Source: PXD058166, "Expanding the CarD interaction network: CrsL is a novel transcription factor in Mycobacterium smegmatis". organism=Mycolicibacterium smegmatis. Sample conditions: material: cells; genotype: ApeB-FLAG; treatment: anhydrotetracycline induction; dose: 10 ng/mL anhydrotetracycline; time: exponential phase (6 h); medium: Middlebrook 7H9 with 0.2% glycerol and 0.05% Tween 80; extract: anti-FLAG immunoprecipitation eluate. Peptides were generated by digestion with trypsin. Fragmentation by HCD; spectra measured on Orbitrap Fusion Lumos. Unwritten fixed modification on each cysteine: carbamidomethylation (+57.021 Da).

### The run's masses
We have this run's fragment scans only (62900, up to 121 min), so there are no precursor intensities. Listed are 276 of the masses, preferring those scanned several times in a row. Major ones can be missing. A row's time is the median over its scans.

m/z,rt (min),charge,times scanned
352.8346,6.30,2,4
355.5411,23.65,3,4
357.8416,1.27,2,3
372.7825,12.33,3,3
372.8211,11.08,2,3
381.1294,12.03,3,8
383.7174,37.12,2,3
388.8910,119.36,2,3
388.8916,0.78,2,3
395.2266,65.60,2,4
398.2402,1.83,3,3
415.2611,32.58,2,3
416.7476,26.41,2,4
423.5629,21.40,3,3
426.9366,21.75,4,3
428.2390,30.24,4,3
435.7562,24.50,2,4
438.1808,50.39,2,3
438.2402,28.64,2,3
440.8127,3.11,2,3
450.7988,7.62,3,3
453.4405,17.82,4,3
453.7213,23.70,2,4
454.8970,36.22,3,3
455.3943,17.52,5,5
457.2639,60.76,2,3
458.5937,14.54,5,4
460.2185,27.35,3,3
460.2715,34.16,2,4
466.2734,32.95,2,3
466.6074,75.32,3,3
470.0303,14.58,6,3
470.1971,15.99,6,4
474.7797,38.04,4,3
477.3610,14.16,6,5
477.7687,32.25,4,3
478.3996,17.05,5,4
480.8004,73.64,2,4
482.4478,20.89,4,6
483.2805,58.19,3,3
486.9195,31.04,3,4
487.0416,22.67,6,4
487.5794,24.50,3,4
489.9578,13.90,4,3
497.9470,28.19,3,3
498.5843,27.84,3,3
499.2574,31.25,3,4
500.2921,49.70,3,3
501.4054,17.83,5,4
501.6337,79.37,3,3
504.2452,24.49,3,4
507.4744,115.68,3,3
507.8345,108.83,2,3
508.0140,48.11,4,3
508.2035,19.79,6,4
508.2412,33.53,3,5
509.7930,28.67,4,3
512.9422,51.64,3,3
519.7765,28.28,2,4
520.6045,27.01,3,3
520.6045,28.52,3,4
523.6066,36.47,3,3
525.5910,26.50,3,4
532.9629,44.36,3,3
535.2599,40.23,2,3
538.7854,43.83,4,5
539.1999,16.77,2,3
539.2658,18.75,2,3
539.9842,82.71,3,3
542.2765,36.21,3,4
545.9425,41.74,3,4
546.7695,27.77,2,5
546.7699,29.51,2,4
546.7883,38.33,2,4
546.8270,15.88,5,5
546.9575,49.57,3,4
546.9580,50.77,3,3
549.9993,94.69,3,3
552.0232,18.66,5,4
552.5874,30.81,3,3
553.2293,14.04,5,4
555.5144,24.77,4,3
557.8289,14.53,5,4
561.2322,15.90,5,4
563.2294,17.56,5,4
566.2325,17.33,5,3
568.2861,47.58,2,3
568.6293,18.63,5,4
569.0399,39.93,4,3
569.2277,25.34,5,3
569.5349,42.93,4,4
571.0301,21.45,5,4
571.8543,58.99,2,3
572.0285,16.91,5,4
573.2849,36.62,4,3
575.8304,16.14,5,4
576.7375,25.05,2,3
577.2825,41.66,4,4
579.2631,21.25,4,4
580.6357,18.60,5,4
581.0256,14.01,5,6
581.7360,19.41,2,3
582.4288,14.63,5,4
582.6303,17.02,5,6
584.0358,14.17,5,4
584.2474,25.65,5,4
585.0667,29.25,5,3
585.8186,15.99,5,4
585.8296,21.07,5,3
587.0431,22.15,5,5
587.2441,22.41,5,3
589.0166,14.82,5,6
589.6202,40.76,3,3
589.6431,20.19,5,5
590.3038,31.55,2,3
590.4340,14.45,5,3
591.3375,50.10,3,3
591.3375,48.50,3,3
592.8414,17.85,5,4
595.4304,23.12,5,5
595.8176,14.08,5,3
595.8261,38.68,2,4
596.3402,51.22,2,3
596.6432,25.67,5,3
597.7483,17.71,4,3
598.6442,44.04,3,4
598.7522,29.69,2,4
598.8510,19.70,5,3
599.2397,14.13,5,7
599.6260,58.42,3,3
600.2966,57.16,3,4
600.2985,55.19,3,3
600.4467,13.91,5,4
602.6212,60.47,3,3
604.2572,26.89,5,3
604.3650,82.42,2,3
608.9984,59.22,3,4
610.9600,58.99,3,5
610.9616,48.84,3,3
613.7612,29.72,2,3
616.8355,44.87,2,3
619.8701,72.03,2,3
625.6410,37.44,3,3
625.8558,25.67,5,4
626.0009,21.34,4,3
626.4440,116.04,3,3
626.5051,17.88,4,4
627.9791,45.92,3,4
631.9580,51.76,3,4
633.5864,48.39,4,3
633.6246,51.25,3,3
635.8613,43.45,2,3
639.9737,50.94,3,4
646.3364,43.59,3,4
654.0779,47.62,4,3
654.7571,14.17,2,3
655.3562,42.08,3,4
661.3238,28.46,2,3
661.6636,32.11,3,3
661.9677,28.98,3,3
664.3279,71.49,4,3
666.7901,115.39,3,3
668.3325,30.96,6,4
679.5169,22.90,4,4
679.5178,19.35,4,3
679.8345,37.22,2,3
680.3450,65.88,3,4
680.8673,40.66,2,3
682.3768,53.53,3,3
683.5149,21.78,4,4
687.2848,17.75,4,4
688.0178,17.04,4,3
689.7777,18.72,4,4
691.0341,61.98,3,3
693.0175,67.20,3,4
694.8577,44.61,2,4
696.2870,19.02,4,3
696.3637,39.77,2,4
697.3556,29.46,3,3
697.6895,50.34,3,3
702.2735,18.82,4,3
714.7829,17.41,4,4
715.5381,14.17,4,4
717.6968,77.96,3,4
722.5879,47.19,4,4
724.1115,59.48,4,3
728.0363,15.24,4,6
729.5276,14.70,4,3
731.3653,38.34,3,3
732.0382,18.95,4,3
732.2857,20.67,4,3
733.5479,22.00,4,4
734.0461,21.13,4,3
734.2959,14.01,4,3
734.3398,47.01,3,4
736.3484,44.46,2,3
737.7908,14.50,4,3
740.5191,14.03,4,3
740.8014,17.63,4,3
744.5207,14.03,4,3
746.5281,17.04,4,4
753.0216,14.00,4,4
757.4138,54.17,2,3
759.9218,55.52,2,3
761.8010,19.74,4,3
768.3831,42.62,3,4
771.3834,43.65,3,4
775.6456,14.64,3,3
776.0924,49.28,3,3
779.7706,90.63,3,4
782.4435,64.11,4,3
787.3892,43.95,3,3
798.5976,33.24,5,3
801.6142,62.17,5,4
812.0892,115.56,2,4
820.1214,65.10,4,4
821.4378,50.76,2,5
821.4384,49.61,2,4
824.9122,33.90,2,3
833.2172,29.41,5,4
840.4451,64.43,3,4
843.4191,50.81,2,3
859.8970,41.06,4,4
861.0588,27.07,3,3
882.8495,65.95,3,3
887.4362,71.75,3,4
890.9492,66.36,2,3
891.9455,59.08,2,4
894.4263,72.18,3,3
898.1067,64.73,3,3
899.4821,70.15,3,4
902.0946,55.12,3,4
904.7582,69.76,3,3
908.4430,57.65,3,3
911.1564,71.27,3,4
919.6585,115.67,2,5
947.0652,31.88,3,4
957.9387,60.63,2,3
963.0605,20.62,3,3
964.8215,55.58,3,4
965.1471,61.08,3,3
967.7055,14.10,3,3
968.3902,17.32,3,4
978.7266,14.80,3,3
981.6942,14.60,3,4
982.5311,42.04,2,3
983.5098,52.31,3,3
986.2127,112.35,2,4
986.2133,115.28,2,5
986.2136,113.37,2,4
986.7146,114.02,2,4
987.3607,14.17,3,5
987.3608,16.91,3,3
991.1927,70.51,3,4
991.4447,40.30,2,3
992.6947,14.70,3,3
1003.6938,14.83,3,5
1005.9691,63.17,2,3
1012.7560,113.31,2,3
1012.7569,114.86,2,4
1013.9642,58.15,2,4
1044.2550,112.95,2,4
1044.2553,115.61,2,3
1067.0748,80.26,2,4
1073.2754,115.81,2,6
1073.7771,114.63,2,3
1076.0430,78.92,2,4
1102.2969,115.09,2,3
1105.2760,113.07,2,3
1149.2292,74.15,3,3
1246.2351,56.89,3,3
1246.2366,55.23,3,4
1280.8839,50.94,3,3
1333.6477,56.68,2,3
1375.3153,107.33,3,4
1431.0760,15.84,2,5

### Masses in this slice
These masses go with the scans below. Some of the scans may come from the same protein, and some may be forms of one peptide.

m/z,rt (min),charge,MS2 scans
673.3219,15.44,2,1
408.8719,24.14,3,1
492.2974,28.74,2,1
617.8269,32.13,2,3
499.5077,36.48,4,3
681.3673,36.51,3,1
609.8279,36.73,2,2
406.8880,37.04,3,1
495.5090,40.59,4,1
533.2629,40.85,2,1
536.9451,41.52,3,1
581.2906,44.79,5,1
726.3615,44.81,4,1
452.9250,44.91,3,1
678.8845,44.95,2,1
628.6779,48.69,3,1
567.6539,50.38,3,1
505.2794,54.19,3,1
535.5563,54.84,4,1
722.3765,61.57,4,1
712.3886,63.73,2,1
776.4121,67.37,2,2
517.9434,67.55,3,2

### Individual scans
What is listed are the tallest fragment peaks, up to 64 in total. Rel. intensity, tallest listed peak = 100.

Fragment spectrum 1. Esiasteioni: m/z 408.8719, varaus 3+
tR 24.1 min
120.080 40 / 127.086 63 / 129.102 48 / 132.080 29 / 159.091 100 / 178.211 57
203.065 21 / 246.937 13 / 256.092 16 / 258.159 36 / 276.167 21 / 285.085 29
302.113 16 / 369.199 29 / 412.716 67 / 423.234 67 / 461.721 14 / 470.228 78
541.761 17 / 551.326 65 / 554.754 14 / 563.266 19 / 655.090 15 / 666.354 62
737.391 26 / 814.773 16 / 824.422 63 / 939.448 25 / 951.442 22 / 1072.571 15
Assigned peaks:
276.167: y2
423.234: y3
551.326: y4
666.354: y5
737.391: y6
369.199: y6++
824.422: y7
412.716: y7++
939.448: y8
470.228: y8++
563.266: y9++
554.754: y9-NH3++
258.159: a2
203.065: DS internal
302.113: WD internal
120.080: imm(F)
159.091: imm(W)
Assignment: VWDSADKFTR
Match confidence: 99%
Alternative assignments: none found
From: Fatty acid synthase (MSMEI_4637, I7GCU8)

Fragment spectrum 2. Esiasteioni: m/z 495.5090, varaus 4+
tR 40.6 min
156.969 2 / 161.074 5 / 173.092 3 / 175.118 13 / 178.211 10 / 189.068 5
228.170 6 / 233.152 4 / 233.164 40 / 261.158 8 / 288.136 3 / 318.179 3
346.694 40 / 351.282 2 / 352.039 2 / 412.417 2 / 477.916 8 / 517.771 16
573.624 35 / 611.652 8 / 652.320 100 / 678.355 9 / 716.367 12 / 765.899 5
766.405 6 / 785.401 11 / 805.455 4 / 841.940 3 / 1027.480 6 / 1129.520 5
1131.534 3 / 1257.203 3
Assigned peaks:
175.118: y1
346.694: y5++
517.771: y8++
652.320: y11++
716.367: y12++
477.916: y12+++
765.899: y13++
573.624: y15+++
261.158: b2
318.179: b3
233.164: a2
161.074: GM-CO internal
189.068: GM internal
228.170: VK internal
288.136: GMV internal
766.405: y13++ iso1
Assignment: FLGMVKPGDQVDFRVDR
Match confidence: 99%
Alternative assignments: none found
From: Fatty acid synthase (MSMEI_4637, I7GCU8)

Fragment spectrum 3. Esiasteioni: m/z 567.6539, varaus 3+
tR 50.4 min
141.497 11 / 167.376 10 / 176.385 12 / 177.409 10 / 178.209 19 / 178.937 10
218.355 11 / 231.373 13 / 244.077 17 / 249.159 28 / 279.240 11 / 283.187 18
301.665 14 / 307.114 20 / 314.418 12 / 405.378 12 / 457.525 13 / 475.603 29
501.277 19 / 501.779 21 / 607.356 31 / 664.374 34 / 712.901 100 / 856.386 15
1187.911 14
Assigned peaks:
501.277: y8++
607.356: y10++
664.374: y11++
712.901: y12++
475.603: y12+++
249.159: a2
501.779: y8++ iso1
Assignment: YIPNLVPRPFTLDR
Match confidence: 90%
Alternative assignments: none found
From: Fatty acid synthase (MSMEI_4637, I7GCU8)

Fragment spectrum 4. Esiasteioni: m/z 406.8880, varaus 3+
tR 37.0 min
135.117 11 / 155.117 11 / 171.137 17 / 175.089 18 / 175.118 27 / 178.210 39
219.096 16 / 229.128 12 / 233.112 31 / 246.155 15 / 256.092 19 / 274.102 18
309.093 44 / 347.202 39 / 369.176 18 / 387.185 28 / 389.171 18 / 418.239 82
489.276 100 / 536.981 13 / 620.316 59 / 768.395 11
Assigned peaks:
175.118: y1
246.155: y2
347.202: y3
418.239: y4
489.276: y5
620.316: y6
387.185: b4
229.128: y2-NH3
369.176: b4-H2O
256.092: GSE-H2O internal
274.102: GSE internal
Assignment: IGSELVMAATAR
Match confidence: 99%
Alternative assignments: none found
From: Fatty acid synthase (MSMEI_4637, I7GCU8)

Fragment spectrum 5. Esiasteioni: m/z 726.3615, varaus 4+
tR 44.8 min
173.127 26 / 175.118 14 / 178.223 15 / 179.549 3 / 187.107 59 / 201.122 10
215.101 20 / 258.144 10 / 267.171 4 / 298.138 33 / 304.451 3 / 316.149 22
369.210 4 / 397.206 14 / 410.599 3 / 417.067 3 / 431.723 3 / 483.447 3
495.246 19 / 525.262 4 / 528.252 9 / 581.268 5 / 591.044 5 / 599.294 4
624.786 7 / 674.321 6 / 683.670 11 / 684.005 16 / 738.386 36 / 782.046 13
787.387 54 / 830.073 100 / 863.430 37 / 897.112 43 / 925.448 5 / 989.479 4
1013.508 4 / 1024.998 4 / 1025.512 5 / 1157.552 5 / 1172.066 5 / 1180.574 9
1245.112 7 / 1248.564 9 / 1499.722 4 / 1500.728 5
Assigned peaks:
175.118: y1
528.252: y4
738.386: y6
989.479: y8
495.246: y8++
581.268: y10++
1248.564: y11
624.786: y11++
674.321: y12++
1024.998: y18++
683.670: y18+++
1180.574: y21++
787.387: y21+++
830.073: y23+++
215.101: b2
316.149: b3
1499.722: y14-H2O
1172.066: y21-NH3++
298.138: b3-H2O
397.206: b4-H2O
525.262: b6-H2O
187.107: a2
173.127: VT-CO internal
201.122: VT internal
258.144: TVG internal
599.294: PVDMR internal
684.005: y18+++ iso1
1500.728: y14-H2O iso1
Assignment: DVTVGAPVDMRPFAVVSGDHNPIHTDR
Match confidence: 90%
Alternative assignments: none found
From: Fatty acid synthase (MSMEI_4637, I7GCU8)

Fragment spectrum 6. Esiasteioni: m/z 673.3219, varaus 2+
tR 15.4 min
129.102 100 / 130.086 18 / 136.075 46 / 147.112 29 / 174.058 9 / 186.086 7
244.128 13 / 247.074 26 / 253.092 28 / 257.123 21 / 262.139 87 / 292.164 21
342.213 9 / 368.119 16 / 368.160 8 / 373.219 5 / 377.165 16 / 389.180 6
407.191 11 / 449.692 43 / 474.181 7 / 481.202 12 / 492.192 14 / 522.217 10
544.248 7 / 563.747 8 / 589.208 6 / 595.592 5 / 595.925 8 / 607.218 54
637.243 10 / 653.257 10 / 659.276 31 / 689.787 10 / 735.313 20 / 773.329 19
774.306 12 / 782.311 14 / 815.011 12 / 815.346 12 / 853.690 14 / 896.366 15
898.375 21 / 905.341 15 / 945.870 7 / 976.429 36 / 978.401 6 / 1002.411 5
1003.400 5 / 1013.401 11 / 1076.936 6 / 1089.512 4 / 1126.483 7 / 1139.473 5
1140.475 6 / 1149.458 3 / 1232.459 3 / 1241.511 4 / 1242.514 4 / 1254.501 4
Assigned peaks:
373.219: y3
976.429: y9
1089.512: y10
186.086: b3
257.123: b4
Assignment: AGGAISDNATDTPR
Match confidence: 65%
Alternative assignments: none found
From: Fatty acid synthase (MSMEI_4637, I7GCU8), if the peptide is right

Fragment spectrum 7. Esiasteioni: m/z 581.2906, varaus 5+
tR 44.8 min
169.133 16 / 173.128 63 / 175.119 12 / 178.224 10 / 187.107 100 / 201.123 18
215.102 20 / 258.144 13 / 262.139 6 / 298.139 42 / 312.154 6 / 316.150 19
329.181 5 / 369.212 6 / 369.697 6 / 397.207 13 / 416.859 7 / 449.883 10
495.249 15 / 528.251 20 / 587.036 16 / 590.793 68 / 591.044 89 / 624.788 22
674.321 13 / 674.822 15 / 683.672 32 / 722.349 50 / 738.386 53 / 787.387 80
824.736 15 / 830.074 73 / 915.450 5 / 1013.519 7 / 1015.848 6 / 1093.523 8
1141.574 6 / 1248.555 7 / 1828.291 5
Same neutral mass as scan 5, at another charge and at about the same time. The peaks in common include scan 5's y4, y6, y8++, y11++, y12++, y18+++, y21+++ and y23+++.
Assigned peaks:
175.119: y1
528.251: y4
738.386: y6
369.697: y6++
495.249: y8++
624.788: y11++
416.859: y11+++
674.321: y12++
449.883: y12+++
683.672: y18+++
787.387: y21+++
830.074: y23+++
215.102: b2
316.150: b3
722.349: b21+++
298.139: b3-H2O
397.207: b4-H2O
187.107: a2
173.128: VT-CO internal
201.123: VT internal
258.144: TVG internal
312.154: PVD internal
329.181: TVGA internal
674.822: y12++ iso1
Assignment: DVTVGAPVDMRPFAVVSGDHNPIHTDR
Match confidence: 90%
Alternative assignments: none found
From: Fatty acid synthase (MSMEI_4637, I7GCU8)

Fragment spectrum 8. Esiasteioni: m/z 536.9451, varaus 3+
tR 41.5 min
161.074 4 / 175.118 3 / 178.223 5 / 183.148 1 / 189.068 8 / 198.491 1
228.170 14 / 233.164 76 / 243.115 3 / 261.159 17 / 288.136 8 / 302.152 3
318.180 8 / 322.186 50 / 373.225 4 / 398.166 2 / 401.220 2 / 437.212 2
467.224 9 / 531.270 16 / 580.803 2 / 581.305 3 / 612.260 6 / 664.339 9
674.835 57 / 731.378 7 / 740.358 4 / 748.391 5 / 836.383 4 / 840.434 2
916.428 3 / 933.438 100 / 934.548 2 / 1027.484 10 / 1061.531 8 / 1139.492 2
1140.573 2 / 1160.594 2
Against scan 2, the neutral mass is about 370.19 Da lighter. Shared peaks include scan 2's b2, b3 and y1. Moved by the same mass, divided by the ion's charge: scan 2's y11++ to 467.224 (y8++ here), y12++ to 531.270 (y9++ here), y13++ to 580.803 (y10++ here).
Assigned peaks:
175.118: y1
322.186: y2
437.212: y3
664.339: y5
836.383: y7
933.438: y8
467.224: y8++
1061.531: y9
531.270: y9++
1160.594: y10
580.803: y10++
674.835: y12++
731.378: y13++
261.159: b2
318.180: b3
233.164: a2
161.074: GM-CO internal
189.068: GM internal
228.170: VK internal
288.136: GMV internal
302.152: LGM internal
398.166: PGDQ internal
401.220: LGMV internal
612.260: PGDQVD internal
581.305: y10++ iso1
Assignment: FLGMVKPGDQVDFR
Match confidence: 99%
Alternative assignments: none found
From: Fatty acid synthase (MSMEI_4637, I7GCU8)

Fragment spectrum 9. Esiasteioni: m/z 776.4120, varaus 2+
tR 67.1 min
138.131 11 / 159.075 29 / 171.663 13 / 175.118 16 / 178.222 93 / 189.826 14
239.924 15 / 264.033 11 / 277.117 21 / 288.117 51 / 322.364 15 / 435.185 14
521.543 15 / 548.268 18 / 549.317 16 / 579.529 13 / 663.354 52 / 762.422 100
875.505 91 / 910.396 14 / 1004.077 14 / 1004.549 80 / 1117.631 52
Assigned peaks:
175.118: y1
549.317: y4
663.354: y5
762.422: y6
875.505: y7
1004.549: y8
1117.631: y9
159.075: b2
288.117: b3
435.185: b4
548.268: b5
277.117: EF internal
Assignment: TGEFLEIVNFNLR
Match confidence: 99%
Alternative assignments: none found
From: Fatty acid synthase (MSMEI_4637, I7GCU8)

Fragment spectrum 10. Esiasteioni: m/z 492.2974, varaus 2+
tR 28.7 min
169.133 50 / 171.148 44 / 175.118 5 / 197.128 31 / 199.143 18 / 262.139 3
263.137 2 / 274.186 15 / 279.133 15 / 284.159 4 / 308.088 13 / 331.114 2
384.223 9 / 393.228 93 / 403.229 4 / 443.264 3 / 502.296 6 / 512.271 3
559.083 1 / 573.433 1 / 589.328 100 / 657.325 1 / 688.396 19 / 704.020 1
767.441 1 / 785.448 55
Assigned peaks:
175.118: y1
274.186: y2
403.229: y3
502.296: y4
589.328: y5
688.396: y6
785.448: y7
393.228: y7++
199.143: b2
767.441: y7-H2O
384.223: y7-H2O++
171.148: a2
169.133: VP-CO internal
197.128: VP internal
284.159: PVS internal
512.271: PVSVE internal
Assignment: VVPVSVEVR
Match confidence: 99%
Alternative assignments: none found
From: Fatty acid synthase (MSMEI_4637, I7GCU8)

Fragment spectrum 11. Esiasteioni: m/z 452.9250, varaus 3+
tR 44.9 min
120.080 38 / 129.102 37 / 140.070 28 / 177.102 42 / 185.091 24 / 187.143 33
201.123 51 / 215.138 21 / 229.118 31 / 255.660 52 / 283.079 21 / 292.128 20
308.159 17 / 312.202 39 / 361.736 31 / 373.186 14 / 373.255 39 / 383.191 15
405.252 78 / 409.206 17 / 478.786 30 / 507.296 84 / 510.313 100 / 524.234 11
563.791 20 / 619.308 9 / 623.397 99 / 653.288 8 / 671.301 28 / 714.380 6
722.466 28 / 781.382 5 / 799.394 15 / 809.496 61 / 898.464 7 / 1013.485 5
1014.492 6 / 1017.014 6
Assigned peaks:
373.255: y3
510.313: y4
255.660: y4++
623.397: y5
312.202: y5++
722.466: y6
361.736: y6++
809.496: y7
405.252: y7++
478.786: y8++
507.296: y9++
383.191: b4-H2O
187.143: TL-CO internal
215.138: TL internal
292.128: GFS internal
120.080: imm(F)
Assignment: ETLGFSVLHVVR
Match confidence: 99%
Alternative assignments: none found
From: Fatty acid synthase (MSMEI_4637, I7GCU8)
Probable second peptide in the scan: VELDVKFDFDK, charge 3, m/z 452.23; its peaks: b2 229.118, y3 409.206, y4 524.234, y5 671.301, y6 799.394, y7 898.464, y8 1013.485

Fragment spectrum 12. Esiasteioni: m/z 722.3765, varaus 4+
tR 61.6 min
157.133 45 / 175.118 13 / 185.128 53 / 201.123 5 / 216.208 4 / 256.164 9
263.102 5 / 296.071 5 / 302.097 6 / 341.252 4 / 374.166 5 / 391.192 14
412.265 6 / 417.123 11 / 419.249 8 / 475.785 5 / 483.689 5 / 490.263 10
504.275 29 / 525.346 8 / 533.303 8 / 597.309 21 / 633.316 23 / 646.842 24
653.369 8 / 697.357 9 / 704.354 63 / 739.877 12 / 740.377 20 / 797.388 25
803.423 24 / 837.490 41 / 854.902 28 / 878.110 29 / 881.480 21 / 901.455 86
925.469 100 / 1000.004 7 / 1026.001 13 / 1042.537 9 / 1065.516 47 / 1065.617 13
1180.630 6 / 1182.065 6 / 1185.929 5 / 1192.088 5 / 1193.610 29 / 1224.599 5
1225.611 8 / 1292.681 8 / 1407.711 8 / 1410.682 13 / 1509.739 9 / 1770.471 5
Assigned peaks:
175.118: y1
391.192: y3
504.275: y4
633.316: y5
704.354: y6
803.423: y7
1065.516: y9
1193.610: y10
597.309: y10++
1292.681: y11
646.842: y11++
1407.711: y12
739.877: y13++
797.388: y14++
854.902: y15++
901.455: y24+++
185.128: b2
256.164: b3
525.346: b5
837.490: b8
419.249: b8++
533.303: b10++
1042.537: b19++
374.166: y3-NH3
157.133: a2
201.123: IS internal
263.102: DF internal
302.097: DDA internal
412.265: AAIR internal
417.123: DDAD internal
490.263: VKDF internal
740.377: y13++ iso1
Assignment: LAAIRPSQIDLDDADVKDFVAEISER
Match confidence: 99%
Alternative assignments: none found
From: Fatty acid synthase (MSMEI_4637, I7GCU8)

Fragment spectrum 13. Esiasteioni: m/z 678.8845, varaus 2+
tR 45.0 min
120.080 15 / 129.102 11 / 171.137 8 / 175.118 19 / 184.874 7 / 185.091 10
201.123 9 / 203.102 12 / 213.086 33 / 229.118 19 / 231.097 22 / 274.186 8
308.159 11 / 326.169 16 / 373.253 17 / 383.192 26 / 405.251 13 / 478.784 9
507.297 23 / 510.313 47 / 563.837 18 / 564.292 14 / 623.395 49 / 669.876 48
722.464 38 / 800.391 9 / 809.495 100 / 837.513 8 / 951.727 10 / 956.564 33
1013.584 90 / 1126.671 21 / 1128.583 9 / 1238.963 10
Same neutral mass as scan 11, at another charge and at about the same time. Recurring here: scan 11's y3, y4, y5, y6, y7, y7++, y8++ and y9++.
Assigned peaks:
175.118: y1
274.186: y2
373.253: y3
510.313: y4
623.395: y5
722.464: y6
809.495: y7
405.251: y7++
956.564: y8
478.784: y8++
1013.584: y9
507.297: y9++
1126.671: y10
563.837: y10++
231.097: b2
213.086: b2-H2O
326.169: b3-H2O
383.192: b4-H2O
203.102: a2
669.876: p-H2O++
120.080: imm(F)
Assignment: ETLGFSVLHVVR
Match confidence: 99%
Alternative assignments: none found
From: Fatty acid synthase (MSMEI_4637, I7GCU8)

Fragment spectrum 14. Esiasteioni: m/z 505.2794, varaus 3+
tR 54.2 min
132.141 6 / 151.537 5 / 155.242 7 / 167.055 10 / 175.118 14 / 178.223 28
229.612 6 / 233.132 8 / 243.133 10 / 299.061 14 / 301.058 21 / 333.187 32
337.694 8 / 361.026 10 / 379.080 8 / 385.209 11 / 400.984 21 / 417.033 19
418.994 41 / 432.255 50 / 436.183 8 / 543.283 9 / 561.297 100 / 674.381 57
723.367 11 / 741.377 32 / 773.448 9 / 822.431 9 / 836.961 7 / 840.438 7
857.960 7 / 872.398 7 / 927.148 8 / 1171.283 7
Assigned peaks:
175.118: y1
333.187: y3
432.255: y4
561.297: y5
674.381: y6
337.694: y6++
773.448: y7
385.209: b4
741.377: b8
840.438: b9
543.283: y5-H2O
723.367: b8-H2O
822.431: b9-H2O
243.133: LE internal
Assignment: VGIDVGAEVLEVSAR
Match confidence: 99%
Alternative assignments: none found
From: Fatty acid synthase (MSMEI_4637, I7GCU8)

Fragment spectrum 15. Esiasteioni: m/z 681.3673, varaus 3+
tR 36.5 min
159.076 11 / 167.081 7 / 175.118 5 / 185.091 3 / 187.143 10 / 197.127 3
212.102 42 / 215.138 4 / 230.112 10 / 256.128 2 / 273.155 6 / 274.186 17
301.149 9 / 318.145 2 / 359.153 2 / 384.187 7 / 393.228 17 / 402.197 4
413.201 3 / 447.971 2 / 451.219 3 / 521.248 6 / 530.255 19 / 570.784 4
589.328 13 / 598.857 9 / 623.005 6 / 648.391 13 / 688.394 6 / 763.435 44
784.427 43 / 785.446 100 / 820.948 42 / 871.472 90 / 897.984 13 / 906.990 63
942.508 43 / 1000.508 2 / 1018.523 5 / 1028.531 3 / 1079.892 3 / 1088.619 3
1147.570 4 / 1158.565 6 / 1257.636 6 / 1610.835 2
Against scan 10, the neutral mass is about 1058.50 Da heavier. Recurring here: that scan's y1, y2, y5, y6, y7 and y7++. Shifted by that mass: scan 10's b2 to 1257.636 (b13 here).
Assigned peaks:
175.118: y1
274.186: y2
589.328: y5
688.394: y6
785.446: y7
393.228: y7++
598.857: y11++
648.391: y12++
763.435: y14++
820.948: y15++
871.472: y16++
906.990: y17++
942.508: y18++
159.076: b2
230.112: b3
301.149: b4
402.197: b5
530.255: b11++
1158.565: b12
1257.636: b13
897.984: y17-H2O++
212.102: b3-H2O
384.187: b5-H2O
521.248: b11-H2O++
570.784: b12-H2O++
273.155: a4
197.127: VP internal
359.153: AATD internal
Assignment: ASAATDTEVGRVVPVSVEVR
Match confidence: 99%
Alternative assignments: none found
From: Fatty acid synthase (MSMEI_4637, I7GCU8)

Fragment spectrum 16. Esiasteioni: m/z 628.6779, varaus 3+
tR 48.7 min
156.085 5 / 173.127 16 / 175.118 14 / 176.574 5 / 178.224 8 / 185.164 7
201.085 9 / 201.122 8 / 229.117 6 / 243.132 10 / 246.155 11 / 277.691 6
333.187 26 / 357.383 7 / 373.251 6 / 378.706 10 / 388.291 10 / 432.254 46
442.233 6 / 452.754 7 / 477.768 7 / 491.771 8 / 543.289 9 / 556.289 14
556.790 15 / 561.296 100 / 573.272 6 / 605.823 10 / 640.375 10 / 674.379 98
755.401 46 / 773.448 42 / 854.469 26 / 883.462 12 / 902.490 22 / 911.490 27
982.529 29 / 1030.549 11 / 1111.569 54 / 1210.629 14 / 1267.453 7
Compared with scan 14, this peptide measures about 370.20 Da heavier. Recurring here: that scan's y1, y3, y4, y5, y6 and y7. Moved by the same mass: that scan's b4 to 755.401 (b7 here), b8 to 1111.569 (b11 here), b9 to 1210.629 (b12 here).
Assigned peaks:
175.118: y1
246.155: y2
333.187: y3
432.254: y4
561.296: y5
674.379: y6
773.448: y7
902.490: y8
1030.549: y10
640.375: b6
755.401: b7
854.469: b8
911.490: b9
982.529: b10
491.771: b10++
1111.569: b11
556.289: b11++
1210.629: b12
605.823: b12++
543.289: y5-H2O
201.085: AE internal
201.122: ID-CO internal
229.117: ID internal
243.132: LE internal
556.790: b11++ iso1
Assignment: VDRVGIDVGAEVLEVSAR
Match confidence: 99%
Alternative assignments: none found
From: Fatty acid synthase (MSMEI_4637, I7GCU8)

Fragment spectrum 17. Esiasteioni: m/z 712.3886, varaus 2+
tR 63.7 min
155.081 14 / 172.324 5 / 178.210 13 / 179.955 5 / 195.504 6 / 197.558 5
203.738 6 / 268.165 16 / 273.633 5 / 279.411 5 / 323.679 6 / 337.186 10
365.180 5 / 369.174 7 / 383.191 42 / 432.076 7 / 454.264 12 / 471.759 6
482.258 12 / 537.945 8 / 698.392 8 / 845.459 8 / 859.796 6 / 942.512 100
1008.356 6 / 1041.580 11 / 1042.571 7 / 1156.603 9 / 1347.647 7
Assigned peaks:
698.392: y6
845.459: y7
942.512: y8
471.759: y8++
1041.580: y9
1156.603: y10
155.081: b2
268.165: b3
383.191: b4
482.258: b5
365.180: b4-H2O
454.264: a5
Assignment: PGIDVPFHSSVLR
Match confidence: 99%
Alternative assignments: none found
From: Fatty acid synthase (MSMEI_4637, I7GCU8)

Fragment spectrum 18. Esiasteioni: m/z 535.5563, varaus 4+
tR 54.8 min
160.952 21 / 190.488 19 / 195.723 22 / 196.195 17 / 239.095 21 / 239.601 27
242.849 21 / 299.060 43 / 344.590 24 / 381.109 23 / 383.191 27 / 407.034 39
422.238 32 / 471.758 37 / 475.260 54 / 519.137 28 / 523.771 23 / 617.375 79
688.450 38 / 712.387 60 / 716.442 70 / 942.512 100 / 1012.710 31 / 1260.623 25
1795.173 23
Assigned peaks:
942.512: y8
471.758: y8++
712.387: y13++
475.260: y13+++
617.375: b5
716.442: b6
688.450: a6
383.191: PGID internal
Assignment: RSFILVPGIDVPFHSSVLR
Match confidence: 60%
Alternative assignments: none found
From: Fatty acid synthase (MSMEI_4637, I7GCU8), if the peptide is right

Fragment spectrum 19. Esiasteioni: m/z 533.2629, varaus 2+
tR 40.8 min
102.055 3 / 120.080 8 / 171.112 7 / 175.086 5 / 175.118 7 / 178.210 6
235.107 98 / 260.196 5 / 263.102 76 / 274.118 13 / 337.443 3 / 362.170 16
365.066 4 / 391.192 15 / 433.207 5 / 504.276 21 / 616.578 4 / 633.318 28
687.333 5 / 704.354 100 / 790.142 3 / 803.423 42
Compared with scan 12, the neutral mass is about 1820.97 Da lighter. Shared peaks include that scan's y1, y3, y4, y5, y6 and y7.
Assigned peaks:
175.118: y1
391.192: y3
504.276: y4
633.318: y5
704.354: y6
803.423: y7
263.102: b2
362.170: b3
433.207: b4
687.333: y6-NH3
235.107: a2
171.112: VA internal
102.055: imm(E)
120.080: imm(F)
Assignment: DFVAEISER
Match confidence: 99%
Alternative assignments: none found
From: Fatty acid synthase (MSMEI_4637, I7GCU8)

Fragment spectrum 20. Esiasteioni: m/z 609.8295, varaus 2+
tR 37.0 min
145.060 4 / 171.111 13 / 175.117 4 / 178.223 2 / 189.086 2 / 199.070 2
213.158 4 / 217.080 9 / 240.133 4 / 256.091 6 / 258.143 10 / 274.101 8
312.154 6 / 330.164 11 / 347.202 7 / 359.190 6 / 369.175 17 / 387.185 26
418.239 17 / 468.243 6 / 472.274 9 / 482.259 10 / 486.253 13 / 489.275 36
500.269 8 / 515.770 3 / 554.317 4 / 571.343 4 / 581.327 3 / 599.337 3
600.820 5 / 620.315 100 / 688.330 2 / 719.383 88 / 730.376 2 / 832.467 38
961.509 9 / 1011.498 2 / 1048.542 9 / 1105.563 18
Same neutral mass as scan 4, at another charge and at about the same time. Shared peaks include that scan's b4, y1, y3, y4, y5 and y6.
Assigned peaks:
175.117: y1
347.202: y3
418.239: y4
489.275: y5
620.315: y6
719.383: y7
832.467: y8
961.509: y9
1048.542: y10
1105.563: y11
171.111: b2
258.143: b3
387.185: b4
500.269: b5
599.337: b6
730.376: b7
515.770: y10-H2O++
240.133: b3-H2O
369.175: b4-H2O
482.259: b5-H2O
581.327: b6-H2O
359.190: a4
472.274: a5
571.343: a6
600.820: p-H2O++
145.060: GS internal
189.086: SE-CO internal
199.070: SE-H2O internal
213.158: LV internal
217.080: SE internal
256.091: GSE-H2O internal
274.101: GSE internal
312.154: SEL-H2O internal
330.164: SEL internal
Assignment: IGSELVMAATAR
Match confidence: 99%
Alternative assignments: none found
From: Fatty acid synthase (MSMEI_4637, I7GCU8)

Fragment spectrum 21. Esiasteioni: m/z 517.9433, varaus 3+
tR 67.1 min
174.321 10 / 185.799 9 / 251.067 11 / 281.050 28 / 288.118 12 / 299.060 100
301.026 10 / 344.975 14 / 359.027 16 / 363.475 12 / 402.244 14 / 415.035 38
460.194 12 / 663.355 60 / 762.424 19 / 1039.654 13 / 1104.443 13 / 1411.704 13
The same neutral mass as scan 9, in a different charge state and at about the same time. Recurring here: that scan's b3, y5 and y6.
Assigned peaks:
402.244: y3
663.355: y5
762.424: y6
288.118: b3
Assignment: TGEFLEIVNFNLR
Match confidence: 90%
Alternative assignments: none found
From: Fatty acid synthase (MSMEI_4637, I7GCU8)

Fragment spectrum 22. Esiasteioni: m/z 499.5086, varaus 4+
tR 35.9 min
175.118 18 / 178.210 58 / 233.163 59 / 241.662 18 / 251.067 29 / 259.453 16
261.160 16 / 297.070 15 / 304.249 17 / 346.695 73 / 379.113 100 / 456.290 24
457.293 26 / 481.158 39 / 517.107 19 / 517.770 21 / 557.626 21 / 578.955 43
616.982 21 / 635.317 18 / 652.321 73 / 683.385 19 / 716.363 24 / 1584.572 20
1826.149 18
Compared with scan 2, this peptide measures about 16.00 Da heavier. The peaks in common include that scan's b2, y1, y8++ and y12++. Moved by the same mass, divided by the ion's charge: scan 2's y15+++ to 578.955.
Assigned peaks:
175.118: y1
517.770: y8++
716.363: y12++
578.955: y15+++
261.160: b2
346.695: b6++
652.321: b12++
233.163: a2
Assignment: FLGM(+15.99)VKPGDQVDFRVDR
Match confidence: 90%
Alternative assignments: none found
From: Fatty acid synthase (MSMEI_4637, I7GCU8)

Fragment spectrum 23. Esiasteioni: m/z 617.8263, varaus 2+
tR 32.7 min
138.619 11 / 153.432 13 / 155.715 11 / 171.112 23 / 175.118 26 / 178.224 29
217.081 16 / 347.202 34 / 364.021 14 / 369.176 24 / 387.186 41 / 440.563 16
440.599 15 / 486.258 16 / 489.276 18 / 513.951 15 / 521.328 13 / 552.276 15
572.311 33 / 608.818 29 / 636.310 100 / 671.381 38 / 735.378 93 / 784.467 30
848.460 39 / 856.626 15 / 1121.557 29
Against scan 20, this peptide measures about 15.99 Da heavier. The peaks in common include that scan's b2, b4, y1, y3 and y5. Shifted by that mass: scan 20's y6 to 636.310, y7 to 735.378, y8 to 848.460, y11 to 1121.557.
Assigned peaks:
175.118: y1
347.202: y3
489.276: y5
636.310: y6
735.378: y7
848.460: y8
1121.557: y11
171.112: b2
387.186: b4
572.311: y6-CH4SO
671.381: y7-CH4SO
784.467: y8-CH4SO
552.276: y11-H2O++
369.176: b4-H2O
608.818: p-H2O++
217.081: SE internal
Assignment: IGSELVM(+15.99)AATAR
Match confidence: 99%
Alternative assignments: none found
From: Fatty acid synthase (MSMEI_4637, I7GCU8)

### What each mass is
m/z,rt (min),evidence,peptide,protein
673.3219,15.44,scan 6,AGGAISDNATDTPR (uncertain),"Fatty acid synthase (I7GCU8), if the peptide is right"
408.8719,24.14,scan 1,VWDSADKFTR,Fatty acid synthase (I7GCU8)
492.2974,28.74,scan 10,VVPVSVEVR,Fatty acid synthase (I7GCU8)
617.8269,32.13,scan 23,IGSELVM(+15.99)AATAR,Fatty acid synthase (I7GCU8)
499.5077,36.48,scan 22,FLGM(+15.99)VKPGDQVDFRVDR,Fatty acid synthase (I7GCU8)
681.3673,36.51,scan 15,ASAATDTEVGRVVPVSVEVR,Fatty acid synthase (I7GCU8)
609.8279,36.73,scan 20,IGSELVMAATAR,Fatty acid synthase (I7GCU8)
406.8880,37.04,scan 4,IGSELVMAATAR,Fatty acid synthase (I7GCU8)
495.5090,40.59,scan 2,FLGMVKPGDQVDFRVDR,Fatty acid synthase (I7GCU8)
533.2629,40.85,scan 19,DFVAEISER,Fatty acid synthase (I7GCU8)
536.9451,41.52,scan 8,FLGMVKPGDQVDFR,Fatty acid synthase (I7GCU8)
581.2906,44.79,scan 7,DVTVGAPVDMRPFAVVSGDHNPIHTDR,Fatty acid synthase (I7GCU8)
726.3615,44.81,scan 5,DVTVGAPVDMRPFAVVSGDHNPIHTDR,Fatty acid synthase (I7GCU8)
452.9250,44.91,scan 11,ETLGFSVLHVVR,Fatty acid synthase (I7GCU8)
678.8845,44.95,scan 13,ETLGFSVLHVVR,Fatty acid synthase (I7GCU8)
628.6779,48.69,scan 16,VDRVGIDVGAEVLEVSAR,Fatty acid synthase (I7GCU8)
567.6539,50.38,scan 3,YIPNLVPRPFTLDR,Fatty acid synthase (I7GCU8)
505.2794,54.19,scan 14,VGIDVGAEVLEVSAR,Fatty acid synthase (I7GCU8)
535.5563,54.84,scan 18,RSFILVPGIDVPFHSSVLR (uncertain),"Fatty acid synthase (I7GCU8), if the peptide is right"
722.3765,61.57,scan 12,LAAIRPSQIDLDDADVKDFVAEISER,Fatty acid synthase (I7GCU8)
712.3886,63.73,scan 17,PGIDVPFHSSVLR,Fatty acid synthase (I7GCU8)
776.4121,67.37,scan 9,TGEFLEIVNFNLR,Fatty acid synthase (I7GCU8)
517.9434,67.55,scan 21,TGEFLEIVNFNLR,Fatty acid synthase (I7GCU8)

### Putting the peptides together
- Scans 1, 2, 3, 4, 5, 7, 8, 9, 10, 11, 12, 13, 14, 15, 16, 17, 19, 20, 21, 22 and 23: 15 peptides of Fatty acid synthase (MSMEI_4637, I7GCU8). These scans cover residues 1158-1177, 1227-1253, 1299-1342, 1376-1397, 1500-1538, 1575-1587 and 1614-1627 of its 3089 residues. Scans 6 and 18 may belong here too.